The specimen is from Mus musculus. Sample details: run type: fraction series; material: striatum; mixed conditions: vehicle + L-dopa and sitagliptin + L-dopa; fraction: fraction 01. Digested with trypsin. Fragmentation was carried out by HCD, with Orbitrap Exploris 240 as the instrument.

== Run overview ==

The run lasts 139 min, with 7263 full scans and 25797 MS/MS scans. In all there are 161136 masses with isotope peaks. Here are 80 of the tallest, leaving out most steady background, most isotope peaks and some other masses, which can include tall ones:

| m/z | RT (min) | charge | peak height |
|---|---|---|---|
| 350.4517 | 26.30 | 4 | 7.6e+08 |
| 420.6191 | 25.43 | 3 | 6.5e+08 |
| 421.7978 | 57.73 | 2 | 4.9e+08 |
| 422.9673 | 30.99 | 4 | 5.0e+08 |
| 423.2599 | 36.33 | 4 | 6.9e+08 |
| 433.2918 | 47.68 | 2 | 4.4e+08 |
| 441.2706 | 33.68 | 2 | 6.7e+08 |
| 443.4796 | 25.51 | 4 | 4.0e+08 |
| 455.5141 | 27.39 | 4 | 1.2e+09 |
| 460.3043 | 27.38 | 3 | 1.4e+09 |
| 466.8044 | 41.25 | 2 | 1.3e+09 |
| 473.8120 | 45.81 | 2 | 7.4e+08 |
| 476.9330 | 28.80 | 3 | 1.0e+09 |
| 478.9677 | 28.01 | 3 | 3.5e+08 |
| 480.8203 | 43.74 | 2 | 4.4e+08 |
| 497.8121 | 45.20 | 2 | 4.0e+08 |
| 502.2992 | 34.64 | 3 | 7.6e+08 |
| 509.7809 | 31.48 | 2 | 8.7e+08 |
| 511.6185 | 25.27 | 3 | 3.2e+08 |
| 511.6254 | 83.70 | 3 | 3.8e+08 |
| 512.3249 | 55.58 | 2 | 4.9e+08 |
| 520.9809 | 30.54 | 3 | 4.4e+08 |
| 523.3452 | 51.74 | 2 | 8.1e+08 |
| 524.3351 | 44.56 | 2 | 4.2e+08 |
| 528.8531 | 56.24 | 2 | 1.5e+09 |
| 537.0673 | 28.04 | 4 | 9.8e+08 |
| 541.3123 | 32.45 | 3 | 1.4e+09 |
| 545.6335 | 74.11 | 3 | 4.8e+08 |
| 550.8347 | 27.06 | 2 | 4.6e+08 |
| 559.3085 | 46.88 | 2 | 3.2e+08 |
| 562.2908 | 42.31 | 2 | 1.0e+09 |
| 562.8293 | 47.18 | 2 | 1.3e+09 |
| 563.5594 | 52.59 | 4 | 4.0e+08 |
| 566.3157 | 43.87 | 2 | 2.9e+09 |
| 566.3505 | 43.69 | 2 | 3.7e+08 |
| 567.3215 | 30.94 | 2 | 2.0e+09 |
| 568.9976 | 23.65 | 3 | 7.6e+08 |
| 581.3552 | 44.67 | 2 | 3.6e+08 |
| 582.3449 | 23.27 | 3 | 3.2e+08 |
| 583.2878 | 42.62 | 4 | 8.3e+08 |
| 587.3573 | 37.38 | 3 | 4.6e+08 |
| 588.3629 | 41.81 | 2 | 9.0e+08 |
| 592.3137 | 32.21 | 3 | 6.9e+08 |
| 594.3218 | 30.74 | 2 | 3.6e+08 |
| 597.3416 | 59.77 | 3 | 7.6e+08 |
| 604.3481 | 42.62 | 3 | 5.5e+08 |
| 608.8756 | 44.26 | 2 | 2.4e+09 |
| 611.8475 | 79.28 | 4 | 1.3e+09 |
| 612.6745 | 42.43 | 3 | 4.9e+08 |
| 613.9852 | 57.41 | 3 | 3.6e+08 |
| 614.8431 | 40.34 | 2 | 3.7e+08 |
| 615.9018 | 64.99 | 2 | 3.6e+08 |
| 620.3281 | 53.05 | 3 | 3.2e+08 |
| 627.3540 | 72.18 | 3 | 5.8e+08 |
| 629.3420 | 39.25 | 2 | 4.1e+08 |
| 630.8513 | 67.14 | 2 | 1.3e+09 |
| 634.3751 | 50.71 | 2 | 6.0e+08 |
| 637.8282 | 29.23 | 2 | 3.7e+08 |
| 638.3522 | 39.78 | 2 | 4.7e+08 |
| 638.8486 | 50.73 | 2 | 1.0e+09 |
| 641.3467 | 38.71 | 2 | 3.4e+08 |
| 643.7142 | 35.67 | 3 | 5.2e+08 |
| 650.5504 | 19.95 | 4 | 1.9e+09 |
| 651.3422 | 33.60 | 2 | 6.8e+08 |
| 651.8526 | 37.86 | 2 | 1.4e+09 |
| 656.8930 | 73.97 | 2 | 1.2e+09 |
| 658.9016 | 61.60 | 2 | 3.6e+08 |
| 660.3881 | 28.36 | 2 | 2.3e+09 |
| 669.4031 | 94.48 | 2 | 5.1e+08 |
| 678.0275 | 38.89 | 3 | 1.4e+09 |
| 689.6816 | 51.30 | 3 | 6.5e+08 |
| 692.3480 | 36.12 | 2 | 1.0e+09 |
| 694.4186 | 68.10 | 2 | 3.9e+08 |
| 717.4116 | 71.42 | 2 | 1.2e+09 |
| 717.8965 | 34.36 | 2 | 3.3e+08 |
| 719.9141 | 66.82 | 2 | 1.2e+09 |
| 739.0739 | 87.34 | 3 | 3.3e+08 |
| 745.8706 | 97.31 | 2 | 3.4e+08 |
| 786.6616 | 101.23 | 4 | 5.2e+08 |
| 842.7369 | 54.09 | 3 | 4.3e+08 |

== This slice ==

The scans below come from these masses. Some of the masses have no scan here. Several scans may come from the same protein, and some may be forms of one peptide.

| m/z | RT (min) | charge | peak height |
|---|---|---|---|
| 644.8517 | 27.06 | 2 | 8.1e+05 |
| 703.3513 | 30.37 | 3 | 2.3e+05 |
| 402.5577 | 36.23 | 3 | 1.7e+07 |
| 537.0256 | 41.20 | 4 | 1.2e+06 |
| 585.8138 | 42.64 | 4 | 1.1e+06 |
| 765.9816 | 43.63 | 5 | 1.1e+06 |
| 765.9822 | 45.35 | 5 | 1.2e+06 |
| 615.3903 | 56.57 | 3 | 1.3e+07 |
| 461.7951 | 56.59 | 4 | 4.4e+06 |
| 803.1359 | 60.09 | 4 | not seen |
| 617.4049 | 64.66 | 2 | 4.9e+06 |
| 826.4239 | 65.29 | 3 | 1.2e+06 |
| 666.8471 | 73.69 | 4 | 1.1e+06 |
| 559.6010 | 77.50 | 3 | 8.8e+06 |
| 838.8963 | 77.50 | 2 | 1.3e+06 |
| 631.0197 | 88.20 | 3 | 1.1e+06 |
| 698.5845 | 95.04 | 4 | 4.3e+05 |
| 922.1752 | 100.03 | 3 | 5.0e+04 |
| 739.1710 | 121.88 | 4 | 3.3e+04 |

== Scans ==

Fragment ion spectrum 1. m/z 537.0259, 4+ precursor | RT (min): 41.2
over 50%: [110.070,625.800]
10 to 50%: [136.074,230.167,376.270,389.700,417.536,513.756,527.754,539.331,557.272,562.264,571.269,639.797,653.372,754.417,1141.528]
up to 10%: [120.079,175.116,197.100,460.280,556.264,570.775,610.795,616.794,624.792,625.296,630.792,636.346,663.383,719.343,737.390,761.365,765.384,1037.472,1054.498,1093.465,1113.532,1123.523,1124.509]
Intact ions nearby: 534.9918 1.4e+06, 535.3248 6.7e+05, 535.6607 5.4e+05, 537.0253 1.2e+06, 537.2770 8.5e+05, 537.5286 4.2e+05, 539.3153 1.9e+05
Candidates, best first:
1. [TMT6plex]-YNRDFESHITNYK[TMT6plex] | firm, 99%
Ion assignments:
* 110.070 = imm H
* 120.079 = imm F
* 136.074 = imm Y
* 230.167 = tag ion
* 376.270 = y1
* 389.700 = b4++
* 527.754 = b6++
* 539.331 = y2
* 562.264 = b7-H2O++
* 571.269 = b7++
* 630.792 = b8-H2O++
* 636.346 = y3-NH3
* 639.797 = b8++
* 653.372 = y3
* 737.390 = y4-NH3
* 754.417 = y4
* 761.365 = b4-NH3
* 1037.472 = b6-NH3
* 1054.498 = b6
* 1113.532 = a7
* 1123.523 = b7-H2O
* 1124.509 = b7-NH3
* 1141.528 = b7

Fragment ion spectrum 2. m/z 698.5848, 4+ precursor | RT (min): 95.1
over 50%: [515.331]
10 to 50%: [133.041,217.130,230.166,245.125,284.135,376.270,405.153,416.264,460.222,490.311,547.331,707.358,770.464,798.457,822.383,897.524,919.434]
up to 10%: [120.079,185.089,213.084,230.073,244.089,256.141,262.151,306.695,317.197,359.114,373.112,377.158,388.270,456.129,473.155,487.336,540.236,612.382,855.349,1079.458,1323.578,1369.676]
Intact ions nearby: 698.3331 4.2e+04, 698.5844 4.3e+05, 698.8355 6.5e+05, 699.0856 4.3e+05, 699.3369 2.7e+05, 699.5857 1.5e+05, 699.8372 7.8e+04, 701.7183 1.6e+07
Candidates, best first:
1. [TMT6plex]-SVVPWVNDQDVPFC[Carbamidomethyl]PDC[Carbamidomethyl]GNK[TMT6plex] | firm, 99%
Ion assignments:
* 120.079 = imm F
* 133.041 = imm C(cam)
* 185.089 = internal-PD-CO
* 213.084 = internal-PD
* 217.130 = internal-PF-CO
* 230.073 = internal-ND
* 230.166 = tag ion
* 244.089 = internal-DQ
* 245.125 = internal-PF
* 256.141 = internal-PW-CO
* 284.135 = internal-PW
* 317.197 = b1
* 359.114 = internal-DQD
* 373.112 = internal-C[Carbamidomethyl]PD
* 376.270 = y1
* 388.270 = a2
* 405.153 = internal-PFC[Carbamidomethyl]
* 416.264 = b2
* 460.222 = y6++
* 473.155 = internal-NDQD
* 487.336 = a3
* 490.311 = y2
* 515.331 = b3
* 540.236 = y7++
* 547.331 = y3
* 612.382 = b4
* 707.358 = y4
* 770.464 = a5
* 798.457 = b5
* 822.383 = y5
* 897.524 = b6
* 919.434 = y6
* 1079.458 = y7
* 1323.578 = y9
* 1369.676 = b10

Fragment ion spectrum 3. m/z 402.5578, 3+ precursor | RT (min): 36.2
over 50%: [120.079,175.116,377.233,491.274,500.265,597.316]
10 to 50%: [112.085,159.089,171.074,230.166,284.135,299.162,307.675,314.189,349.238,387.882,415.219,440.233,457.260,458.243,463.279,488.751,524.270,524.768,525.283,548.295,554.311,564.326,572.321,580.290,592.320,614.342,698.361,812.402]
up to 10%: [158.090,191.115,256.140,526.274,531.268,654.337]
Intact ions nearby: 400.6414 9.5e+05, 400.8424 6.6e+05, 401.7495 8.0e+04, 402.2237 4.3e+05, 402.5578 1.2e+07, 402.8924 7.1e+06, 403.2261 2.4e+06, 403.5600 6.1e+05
Candidates, best first:
1. [TMT6plex]-FNTPWRR | firm, 98%
Ion assignments:
* 112.085 = imm R-NH3
* 120.079 = imm F
* 158.090 = y1-NH3
* 159.089 = imm W
* 175.116 = y1
* 230.166 = tag ion
* 256.140 = internal-PW-CO
* 284.135 = internal-PW
* 299.162 = y4-NH3++
* 307.675 = y4++
* 314.189 = y2-NH3
* 349.238 = a1
* 377.233 = b1
* 415.219 = y6++
* 440.233 = internal-PWR
* 463.279 = a2
* 491.274 = b2
* 500.265 = y3-NH3
* 564.326 = a3
* 592.320 = b3
* 597.316 = y4-NH3
* 614.342 = y4
* 698.361 = y5-NH3
* 812.402 = y6-NH3

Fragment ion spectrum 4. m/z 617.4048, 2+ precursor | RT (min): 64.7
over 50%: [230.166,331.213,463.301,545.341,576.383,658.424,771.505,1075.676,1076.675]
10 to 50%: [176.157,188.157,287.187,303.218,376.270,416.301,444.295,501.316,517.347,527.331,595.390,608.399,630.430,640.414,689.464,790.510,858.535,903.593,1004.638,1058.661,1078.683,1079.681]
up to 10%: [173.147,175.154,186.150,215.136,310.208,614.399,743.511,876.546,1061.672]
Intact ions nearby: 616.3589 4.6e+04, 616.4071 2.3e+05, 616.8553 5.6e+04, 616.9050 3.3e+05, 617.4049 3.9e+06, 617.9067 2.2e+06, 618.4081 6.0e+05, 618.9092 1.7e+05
Candidates, best first:
1. [TMT6plex]-TLTLISK[TMT6plex] | good, 90%
2. [TMT6plex]-TLTLLSK[TMT6plex] | speculative, 10%
Ion assignments, taking the likeliest candidate:
* 215.136 = internal-LT
* 230.166 = tag ion
* 303.218 = a1
* 331.213 = b1
* 376.270 = y1
* 416.301 = a2
* 444.295 = b2
* 463.301 = y2
* 517.347 = a3
* 527.331 = b3-H2O
* 545.341 = b3
* 576.383 = y3
* 608.399 = precursor-H2O++
* 630.430 = a4
* 640.414 = b4-H2O
* 658.424 = b4
* 689.464 = y4
* 743.511 = a5
* 771.505 = b5
* 790.510 = y5
* 858.535 = b6
* 903.593 = y6

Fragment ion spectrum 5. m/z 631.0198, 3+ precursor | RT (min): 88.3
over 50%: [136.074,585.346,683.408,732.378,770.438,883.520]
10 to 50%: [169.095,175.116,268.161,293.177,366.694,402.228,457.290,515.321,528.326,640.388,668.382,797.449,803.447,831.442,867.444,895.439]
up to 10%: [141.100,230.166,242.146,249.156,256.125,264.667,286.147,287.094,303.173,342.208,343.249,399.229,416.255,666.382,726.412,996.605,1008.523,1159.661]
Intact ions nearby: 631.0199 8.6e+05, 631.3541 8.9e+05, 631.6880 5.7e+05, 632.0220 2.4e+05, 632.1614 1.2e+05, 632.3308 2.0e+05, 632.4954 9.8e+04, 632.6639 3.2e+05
Candidates, best first:
1. [TMT6plex]-INAGM[Oxidation]YILSPAVLQR | firm, 99%
Ion assignments:
* 136.074 = imm Y
* 141.100 = internal-PA-CO
* 169.095 = internal-PA
* 175.116 = y1
* 230.166 = tag ion
* 242.146 = internal-LQ
* 256.125 = internal-SPA
* 268.161 = internal-PAV
* 286.147 = y2-NH3
* 303.173 = y2
* 342.208 = y6++
* 343.249 = b1
* 399.229 = y3-NH3
* 416.255 = y3
* 457.290 = b2
* 515.321 = y4
* 528.326 = b3
* 585.346 = b4
* 666.382 = y6-NH3
* 668.382 = b5-CH4SO
* 683.408 = y6
* 732.378 = b5
* 770.438 = y7
* 831.442 = b6-CH4SO
* 867.444 = a6
* 883.520 = y8
* 895.439 = b6
* 996.605 = y9
* 1008.523 = b7
* 1159.661 = y10

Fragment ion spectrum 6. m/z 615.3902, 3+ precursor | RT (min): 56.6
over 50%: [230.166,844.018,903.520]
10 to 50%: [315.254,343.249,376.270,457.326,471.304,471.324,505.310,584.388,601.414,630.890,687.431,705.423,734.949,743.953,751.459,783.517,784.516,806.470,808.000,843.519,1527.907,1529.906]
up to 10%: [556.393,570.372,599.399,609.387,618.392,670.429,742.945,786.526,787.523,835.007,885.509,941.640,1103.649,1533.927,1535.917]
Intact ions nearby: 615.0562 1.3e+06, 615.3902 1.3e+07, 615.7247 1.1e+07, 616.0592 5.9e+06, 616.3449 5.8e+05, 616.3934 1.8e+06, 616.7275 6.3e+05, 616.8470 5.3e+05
Candidates, best first:
1. [TMT6plex]-IQLK[TMT6plex]PTSIEK[TMT6plex] | firm, 99%
Ion assignments:
* 230.166 = tag ion
* 315.254 = a1
* 343.249 = b1
* 376.270 = y1
* 471.304 = b2
* 471.324 = b4++
* 505.310 = y2
* 556.393 = a3
* 570.372 = b6++
* 584.388 = b3
* 599.399 = internal-QLK[TMT6plex]
* 609.387 = precursor-H2O+++
* 618.392 = y3
* 630.890 = y7++
* 670.429 = b8++
* 687.431 = y8++
* 705.423 = y4
* 734.949 = b9++
* 742.945 = y9-NH3++
* 751.459 = y9++
* 806.470 = y5
* 885.509 = y6-H2O
* 903.520 = y6
* 941.640 = b4

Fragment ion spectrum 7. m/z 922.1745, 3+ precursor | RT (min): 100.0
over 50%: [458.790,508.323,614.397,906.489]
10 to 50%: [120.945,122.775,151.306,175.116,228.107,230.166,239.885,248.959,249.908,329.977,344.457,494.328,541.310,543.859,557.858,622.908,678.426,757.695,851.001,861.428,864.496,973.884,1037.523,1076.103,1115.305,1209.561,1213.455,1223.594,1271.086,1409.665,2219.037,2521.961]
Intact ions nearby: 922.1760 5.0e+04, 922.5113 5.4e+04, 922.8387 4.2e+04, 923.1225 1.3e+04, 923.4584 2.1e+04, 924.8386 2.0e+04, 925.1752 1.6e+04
Candidates, best first:
1. [TMT6plex]-ITK[TMT6plex]DVVLQWGEMPTSVAYIR | good, 90%
Ion assignments:
* 175.116 = y1
* 230.166 = tag ion
* 458.790 = b4++
* 508.323 = b5++
* 557.858 = b6++
* 614.397 = b7++
* 678.426 = b8++
* 864.496 = b11++
* 906.489 = y8
* 1037.523 = y9
* 1223.594 = y11
* 1409.665 = y12

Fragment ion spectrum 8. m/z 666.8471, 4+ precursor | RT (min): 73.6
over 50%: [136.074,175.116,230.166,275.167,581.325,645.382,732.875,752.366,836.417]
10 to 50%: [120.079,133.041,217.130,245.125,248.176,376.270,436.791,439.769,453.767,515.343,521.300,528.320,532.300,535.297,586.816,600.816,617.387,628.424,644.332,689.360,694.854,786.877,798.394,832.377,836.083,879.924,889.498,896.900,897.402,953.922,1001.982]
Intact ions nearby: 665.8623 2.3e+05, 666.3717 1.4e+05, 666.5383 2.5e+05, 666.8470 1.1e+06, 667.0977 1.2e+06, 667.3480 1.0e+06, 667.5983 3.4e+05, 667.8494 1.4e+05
Candidates, best first:
1. [TMT6plex]-YRIPFYMSTDC[Carbamidomethyl]ENLLK[TMT6plex]R | firm, 99%
Ion assignments:
* 120.079 = imm F
* 133.041 = imm C(cam)
* 136.074 = imm Y
* 175.116 = y1
* 217.130 = internal-PF-CO
* 230.166 = tag ion
* 245.125 = internal-PF
* 275.167 = b2++
* 436.791 = y5++
* 453.767 = b5++
* 515.343 = y2-NH3
* 532.300 = b2-NH3
* 535.297 = b6++
* 581.325 = y7++
* 600.816 = b7++
* 628.424 = y3-NH3
* 644.332 = b8++
* 645.382 = b3-NH3
* 689.360 = y9++
* 694.854 = b9++
* 732.875 = y10++
* 752.366 = b10++
* 798.394 = y11++
* 832.377 = b11++
* 879.924 = y12++
* 889.498 = b5-NH3
* 896.900 = b12++
* 897.402 = b12++ isotope
* 953.922 = b13++
* 1001.982 = y14++

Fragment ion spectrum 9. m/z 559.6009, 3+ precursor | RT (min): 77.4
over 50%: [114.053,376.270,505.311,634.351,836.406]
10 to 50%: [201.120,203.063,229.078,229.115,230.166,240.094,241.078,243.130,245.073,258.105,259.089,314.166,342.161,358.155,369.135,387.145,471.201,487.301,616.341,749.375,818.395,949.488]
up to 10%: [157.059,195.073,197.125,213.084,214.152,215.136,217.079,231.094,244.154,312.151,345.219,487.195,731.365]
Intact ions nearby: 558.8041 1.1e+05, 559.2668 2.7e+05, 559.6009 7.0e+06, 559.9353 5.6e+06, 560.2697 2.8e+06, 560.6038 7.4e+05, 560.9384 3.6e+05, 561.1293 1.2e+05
Candidates, best first:
1. [Acetyl]-ADLEEQLSDEEK[TMT6plex] | firm, 99%
Ion assignments:
* 114.053 = b1
* 201.120 = internal-LS
* 203.063 = internal-SD
* 215.136 = internal-LE-CO
* 217.079 = internal-DE-CO
* 229.078 = b2
* 229.115 = internal-DL
* 230.166 = tag ion
* 231.094 = internal-EE-CO
* 240.094 = internal-EQ-H2O
* 241.078 = internal-EE-H2O
* 243.130 = internal-LE
* 244.154 = y2-H2O++
* 245.073 = internal-DE
* 258.105 = internal-EQ
* 259.089 = internal-EE
* 314.166 = a3
* 342.161 = b3
* 358.155 = internal-DLE
* 369.135 = internal-EEQ-H2O
* 376.270 = y1
* 387.145 = internal-EEQ
* 471.201 = b4
* 487.195 = internal-DLEE
* 487.301 = y2-H2O
* 505.311 = y2
* 616.341 = y3-H2O
* 634.351 = y3
* 731.365 = y4-H2O
* 749.375 = y4
* 818.395 = y5-H2O
* 836.406 = y5
* 949.488 = y6

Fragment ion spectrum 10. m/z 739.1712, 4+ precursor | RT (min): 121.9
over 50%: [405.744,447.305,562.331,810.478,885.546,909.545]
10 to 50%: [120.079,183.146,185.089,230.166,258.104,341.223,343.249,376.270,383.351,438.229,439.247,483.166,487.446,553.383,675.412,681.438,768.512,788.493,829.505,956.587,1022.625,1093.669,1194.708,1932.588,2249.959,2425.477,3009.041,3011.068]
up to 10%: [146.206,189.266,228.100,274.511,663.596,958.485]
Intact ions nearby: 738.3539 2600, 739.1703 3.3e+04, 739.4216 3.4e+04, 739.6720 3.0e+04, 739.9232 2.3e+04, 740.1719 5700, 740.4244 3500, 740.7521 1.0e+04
Candidates, best first:
1. [TMT6plex]-IPLQEVLATPSLSASFNAPLLDAK[TMT6plex] | firm, 99%
Ion assignments:
* 120.079 = imm F
* 185.089 = internal-PS
* 230.166 = tag ion
* 258.104 = internal-QE
* 343.249 = b1
* 376.270 = y1
* 439.247 = internal-PLLD
* 447.305 = y2
* 553.383 = b3
* 562.331 = y3
* 675.412 = y4
* 681.438 = b4
* 788.493 = y5
* 810.478 = b5
* 885.546 = y6
* 909.545 = b6
* 956.587 = y7
* 1022.625 = b7
* 1093.669 = b8
* 1194.708 = b9

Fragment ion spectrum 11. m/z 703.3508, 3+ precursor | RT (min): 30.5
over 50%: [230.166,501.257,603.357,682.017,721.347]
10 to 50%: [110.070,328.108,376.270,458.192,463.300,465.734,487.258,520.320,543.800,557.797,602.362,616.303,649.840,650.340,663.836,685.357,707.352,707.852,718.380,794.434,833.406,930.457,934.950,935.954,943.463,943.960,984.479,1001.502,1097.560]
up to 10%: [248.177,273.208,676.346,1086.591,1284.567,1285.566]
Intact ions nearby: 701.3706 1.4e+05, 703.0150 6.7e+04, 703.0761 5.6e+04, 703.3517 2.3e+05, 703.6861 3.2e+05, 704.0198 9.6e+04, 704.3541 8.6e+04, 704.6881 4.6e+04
Candidates, best first: not identified

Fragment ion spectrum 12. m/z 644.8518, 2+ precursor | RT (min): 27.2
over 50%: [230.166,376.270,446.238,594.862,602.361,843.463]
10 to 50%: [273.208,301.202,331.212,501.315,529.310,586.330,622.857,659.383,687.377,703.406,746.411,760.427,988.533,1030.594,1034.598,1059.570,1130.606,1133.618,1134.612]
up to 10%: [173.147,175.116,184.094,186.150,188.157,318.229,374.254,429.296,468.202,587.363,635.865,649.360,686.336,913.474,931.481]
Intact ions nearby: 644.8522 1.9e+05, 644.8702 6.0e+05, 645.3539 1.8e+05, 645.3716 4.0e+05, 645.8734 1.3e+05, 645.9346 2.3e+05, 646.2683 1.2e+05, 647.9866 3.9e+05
Candidates, best first:
1. [TMT6plex]-TDPPSADK[TMT6plex] | firm, 99%
Ion assignments:
* 230.166 = tag ion
* 331.212 = b1
* 376.270 = y1
* 446.238 = b2
* 468.202 = internal-PPSAD
* 649.360 = y4
* 746.411 = y5
* 843.463 = y6

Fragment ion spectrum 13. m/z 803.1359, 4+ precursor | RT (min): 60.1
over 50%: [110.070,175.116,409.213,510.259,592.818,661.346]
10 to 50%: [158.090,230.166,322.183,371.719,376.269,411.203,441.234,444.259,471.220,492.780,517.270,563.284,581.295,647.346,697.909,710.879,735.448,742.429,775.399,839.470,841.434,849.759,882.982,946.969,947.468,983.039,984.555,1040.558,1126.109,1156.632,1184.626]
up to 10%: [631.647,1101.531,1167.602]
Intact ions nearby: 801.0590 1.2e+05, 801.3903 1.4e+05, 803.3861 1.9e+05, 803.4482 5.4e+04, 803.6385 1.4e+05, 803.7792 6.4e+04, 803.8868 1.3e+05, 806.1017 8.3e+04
Candidates, best first: unassigned

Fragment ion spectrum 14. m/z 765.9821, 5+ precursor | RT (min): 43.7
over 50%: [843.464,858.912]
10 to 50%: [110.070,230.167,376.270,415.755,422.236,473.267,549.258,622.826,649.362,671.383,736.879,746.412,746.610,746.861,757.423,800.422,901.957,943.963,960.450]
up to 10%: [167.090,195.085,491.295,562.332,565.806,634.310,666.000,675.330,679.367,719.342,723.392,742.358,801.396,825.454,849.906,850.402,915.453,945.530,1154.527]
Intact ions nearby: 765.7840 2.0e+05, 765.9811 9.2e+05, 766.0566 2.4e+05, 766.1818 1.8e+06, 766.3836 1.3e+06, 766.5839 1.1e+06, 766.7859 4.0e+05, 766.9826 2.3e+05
Compared with scan 12, the neutral mass is about 2537.19 Da heavier. The peaks in common include scan 12's y1, y4, y5 and y6.
Candidates, best first:
1. [TMT6plex]-QK[TMT6plex]N[Deamidated]N[Deamidated]GQNLDEDLGHC[Carbamidomethyl]EPK[TMT6plex]TDPPSADK[TMT6plex] | tentative, 50%
2. [TMT6plex]-Q[Deamidated]K[TMT6plex]NN[Deamidated]GQNLDEDLGHC[Carbamidomethyl]EPK[TMT6plex]TDPPSADK[TMT6plex] | tentative, 45%
Ion assignments, taking the likeliest candidate:
* 110.070 = imm H
* 167.090 = internal-GH-CO
* 195.085 = internal-GH
* 230.167 = tag ion
* 376.270 = y1
* 415.755 = b3++
* 422.236 = y6++
* 473.267 = b4++
* 491.295 = y2
* 562.332 = y3
* 565.806 = b6++
* 622.826 = b7++
* 649.362 = y4
* 671.383 = internal-PK[TMT6plex]TD
* 675.330 = b14+++
* 679.367 = b8++
* 736.879 = b9++
* 746.412 = y5
* 757.423 = y10++
* 801.396 = b10++
* 825.454 = y6-H2O
* 843.464 = y6
* 849.906 = b11-H2O++
* 850.402 = b11-NH3++
* 858.912 = b11++
* 901.957 = y12++
* 915.453 = b12++
* 943.963 = b13++
* 945.530 = b4

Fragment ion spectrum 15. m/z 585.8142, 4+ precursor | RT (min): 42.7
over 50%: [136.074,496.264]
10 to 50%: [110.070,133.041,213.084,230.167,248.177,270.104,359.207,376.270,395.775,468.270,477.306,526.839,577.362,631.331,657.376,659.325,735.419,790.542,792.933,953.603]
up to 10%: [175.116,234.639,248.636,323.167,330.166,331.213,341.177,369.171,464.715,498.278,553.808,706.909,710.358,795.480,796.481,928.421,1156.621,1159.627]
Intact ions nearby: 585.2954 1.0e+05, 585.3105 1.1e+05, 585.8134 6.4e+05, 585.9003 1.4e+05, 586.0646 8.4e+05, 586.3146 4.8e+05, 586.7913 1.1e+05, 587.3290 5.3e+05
Candidates, best first:
1. [TMT6plex]-EHYPN[Deamidated]GVC[Carbamidomethyl]TVYGK[TMT6plex]K[TMT6plex] | firm, 98%
Ion assignments:
* 110.070 = imm H
* 133.041 = imm C(cam)
* 136.074 = imm Y
* 213.084 = internal-PN[Deamidated]
* 230.167 = tag ion
* 248.636 = b2++
* 270.104 = internal-PN[Deamidated]G
* 330.166 = b3++
* 331.213 = a1
* 359.207 = b1
* 369.171 = internal-PN[Deamidated]GV
* 376.270 = y1
* 395.775 = y3++
* 464.715 = b6++
* 468.270 = a2
* 477.306 = y4++
* 496.264 = b2
* 526.839 = y5++
* 577.362 = y6++
* 631.331 = a3
* 657.376 = y7++
* 659.325 = b3
* 706.909 = y8++
* 735.419 = y9++
* 790.542 = y3
* 792.933 = y10++
* 928.421 = b6
* 953.603 = y4

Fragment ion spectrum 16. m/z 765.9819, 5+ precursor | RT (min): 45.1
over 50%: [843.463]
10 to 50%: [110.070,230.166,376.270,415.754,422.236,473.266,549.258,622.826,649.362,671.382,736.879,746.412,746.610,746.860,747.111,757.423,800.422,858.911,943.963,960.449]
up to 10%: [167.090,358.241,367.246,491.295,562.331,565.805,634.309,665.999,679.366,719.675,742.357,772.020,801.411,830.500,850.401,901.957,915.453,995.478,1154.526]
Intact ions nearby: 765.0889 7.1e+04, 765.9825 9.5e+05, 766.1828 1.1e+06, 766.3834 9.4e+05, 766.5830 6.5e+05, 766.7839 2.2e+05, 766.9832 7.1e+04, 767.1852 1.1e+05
Compared with scan 12, the neutral mass is about 2537.18 Da heavier. Recurring here: that scan's y1, y4, y5 and y6.
Candidates, best first:
1. [TMT6plex]-QK[TMT6plex]N[Deamidated]N[Deamidated]GQNLDEDLGHC[Carbamidomethyl]EPK[TMT6plex]TDPPSADK[TMT6plex] | good, 85%
2. [TMT6plex]-Q[Deamidated]K[TMT6plex]NN[Deamidated]GQNLDEDLGHC[Carbamidomethyl]EPK[TMT6plex]TDPPSADK[TMT6plex] | speculative, 10%
Ion assignments, taking the likeliest candidate:
* 110.070 = imm H
* 230.166 = tag ion
* 358.241 = b2++
* 376.270 = y1
* 415.754 = b3++
* 422.236 = y6++
* 473.266 = b4++
* 491.295 = y2
* 562.331 = y3
* 565.805 = b6++
* 622.826 = b7++
* 649.362 = y4
* 671.382 = internal-PK[TMT6plex]TD
* 679.366 = b8++
* 736.879 = b9++
* 746.412 = y5
* 757.423 = y10++
* 830.500 = b3
* 843.463 = y6
* 850.401 = b11-NH3++
* 858.911 = b11++
* 901.957 = y12++
* 915.453 = b12++
* 943.963 = b13++

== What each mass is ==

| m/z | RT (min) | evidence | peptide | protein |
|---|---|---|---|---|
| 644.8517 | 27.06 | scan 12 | [TMT6plex]-TDPPSADK[TMT6plex] | Grpel1 |
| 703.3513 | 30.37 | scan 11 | no label | - |
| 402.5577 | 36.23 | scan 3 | [TMT6plex]-FNTPWRR | Slc17a7 (or a close relative) |
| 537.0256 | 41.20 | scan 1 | [TMT6plex]-YNRDFESHITNYK[TMT6plex] | Eif3c |
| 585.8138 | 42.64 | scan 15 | [TMT6plex]-EHYPN[Deamidated]GVC[Carbamidomethyl]TVYGK[TMT6plex]K[TMT6plex] | Capza2 |
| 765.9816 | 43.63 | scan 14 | [TMT6plex]-QK[TMT6plex]N[Deamidated]N[Deamidated]GQNLDEDLGHC[Carbamidomethyl]EPK[TMT6plex]TDPPSADK[TMT6plex] (site uncertain) | Grpel1 |
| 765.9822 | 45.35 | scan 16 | [TMT6plex]-QK[TMT6plex]N[Deamidated]N[Deamidated]GQNLDEDLGHC[Carbamidomethyl]EPK[TMT6plex]TDPPSADK[TMT6plex] (site uncertain) | Grpel1 |
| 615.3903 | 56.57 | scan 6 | [TMT6plex]-IQLK[TMT6plex]PTSIEK[TMT6plex] | Gmppb |
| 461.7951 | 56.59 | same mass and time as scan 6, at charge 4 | [TMT6plex]-IQLK[TMT6plex]PTSIEK[TMT6plex] | Gmppb |
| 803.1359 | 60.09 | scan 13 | no label | - |
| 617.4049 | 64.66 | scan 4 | [TMT6plex]-TLTLISK[TMT6plex] | Rasa3 (or a close relative) |
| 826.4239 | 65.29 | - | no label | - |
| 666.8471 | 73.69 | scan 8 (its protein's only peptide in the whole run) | [TMT6plex]-YRIPFYMSTDC[Carbamidomethyl]ENLLK[TMT6plex]R | Mark3 (rests on one peptide) |
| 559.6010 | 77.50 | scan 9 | [Acetyl]-ADLEEQLSDEEK[TMT6plex] | Capza2 |
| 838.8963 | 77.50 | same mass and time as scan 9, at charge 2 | [Acetyl]-ADLEEQLSDEEK[TMT6plex] | Capza2 |
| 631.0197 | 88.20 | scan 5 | [TMT6plex]-INAGM[Oxidation]YILSPAVLQR | Gmppb |
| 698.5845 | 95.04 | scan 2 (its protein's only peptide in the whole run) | [TMT6plex]-SVVPWVNDQDVPFC[Carbamidomethyl]PDC[Carbamidomethyl]GNK[TMT6plex] | Rbsn (rests on one peptide) |
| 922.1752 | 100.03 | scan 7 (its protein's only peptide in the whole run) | [TMT6plex]-ITK[TMT6plex]DVVLQWGEMPTSVAYIR | Map4k4 (rests on one peptide) |
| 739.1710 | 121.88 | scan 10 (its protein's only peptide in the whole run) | [TMT6plex]-IPLQEVLATPSLSASFNAPLLDAK[TMT6plex] | Dysf (rests on one peptide) |

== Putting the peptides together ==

- Scans 5 and 6: 2 peptides of Mannose-1-phosphate guanylyltransferase catalytic subunit beta (Gmppb, Q8BTZ7). These scans cover residues 171-195 of its 360 residues.
- Scans 9 and 15: 2 peptides of F-actin-capping protein subunit alpha-2 (Capza2, P47754). These scans cover residues 2-13 and 134-147 of its 286 residues.
- Scans 12, 14 and 16: 2 peptides of GrpE protein homolog 1, mitochondrial (Grpel1, Q99LP6). These scans cover residues 33-58 of its 217 residues.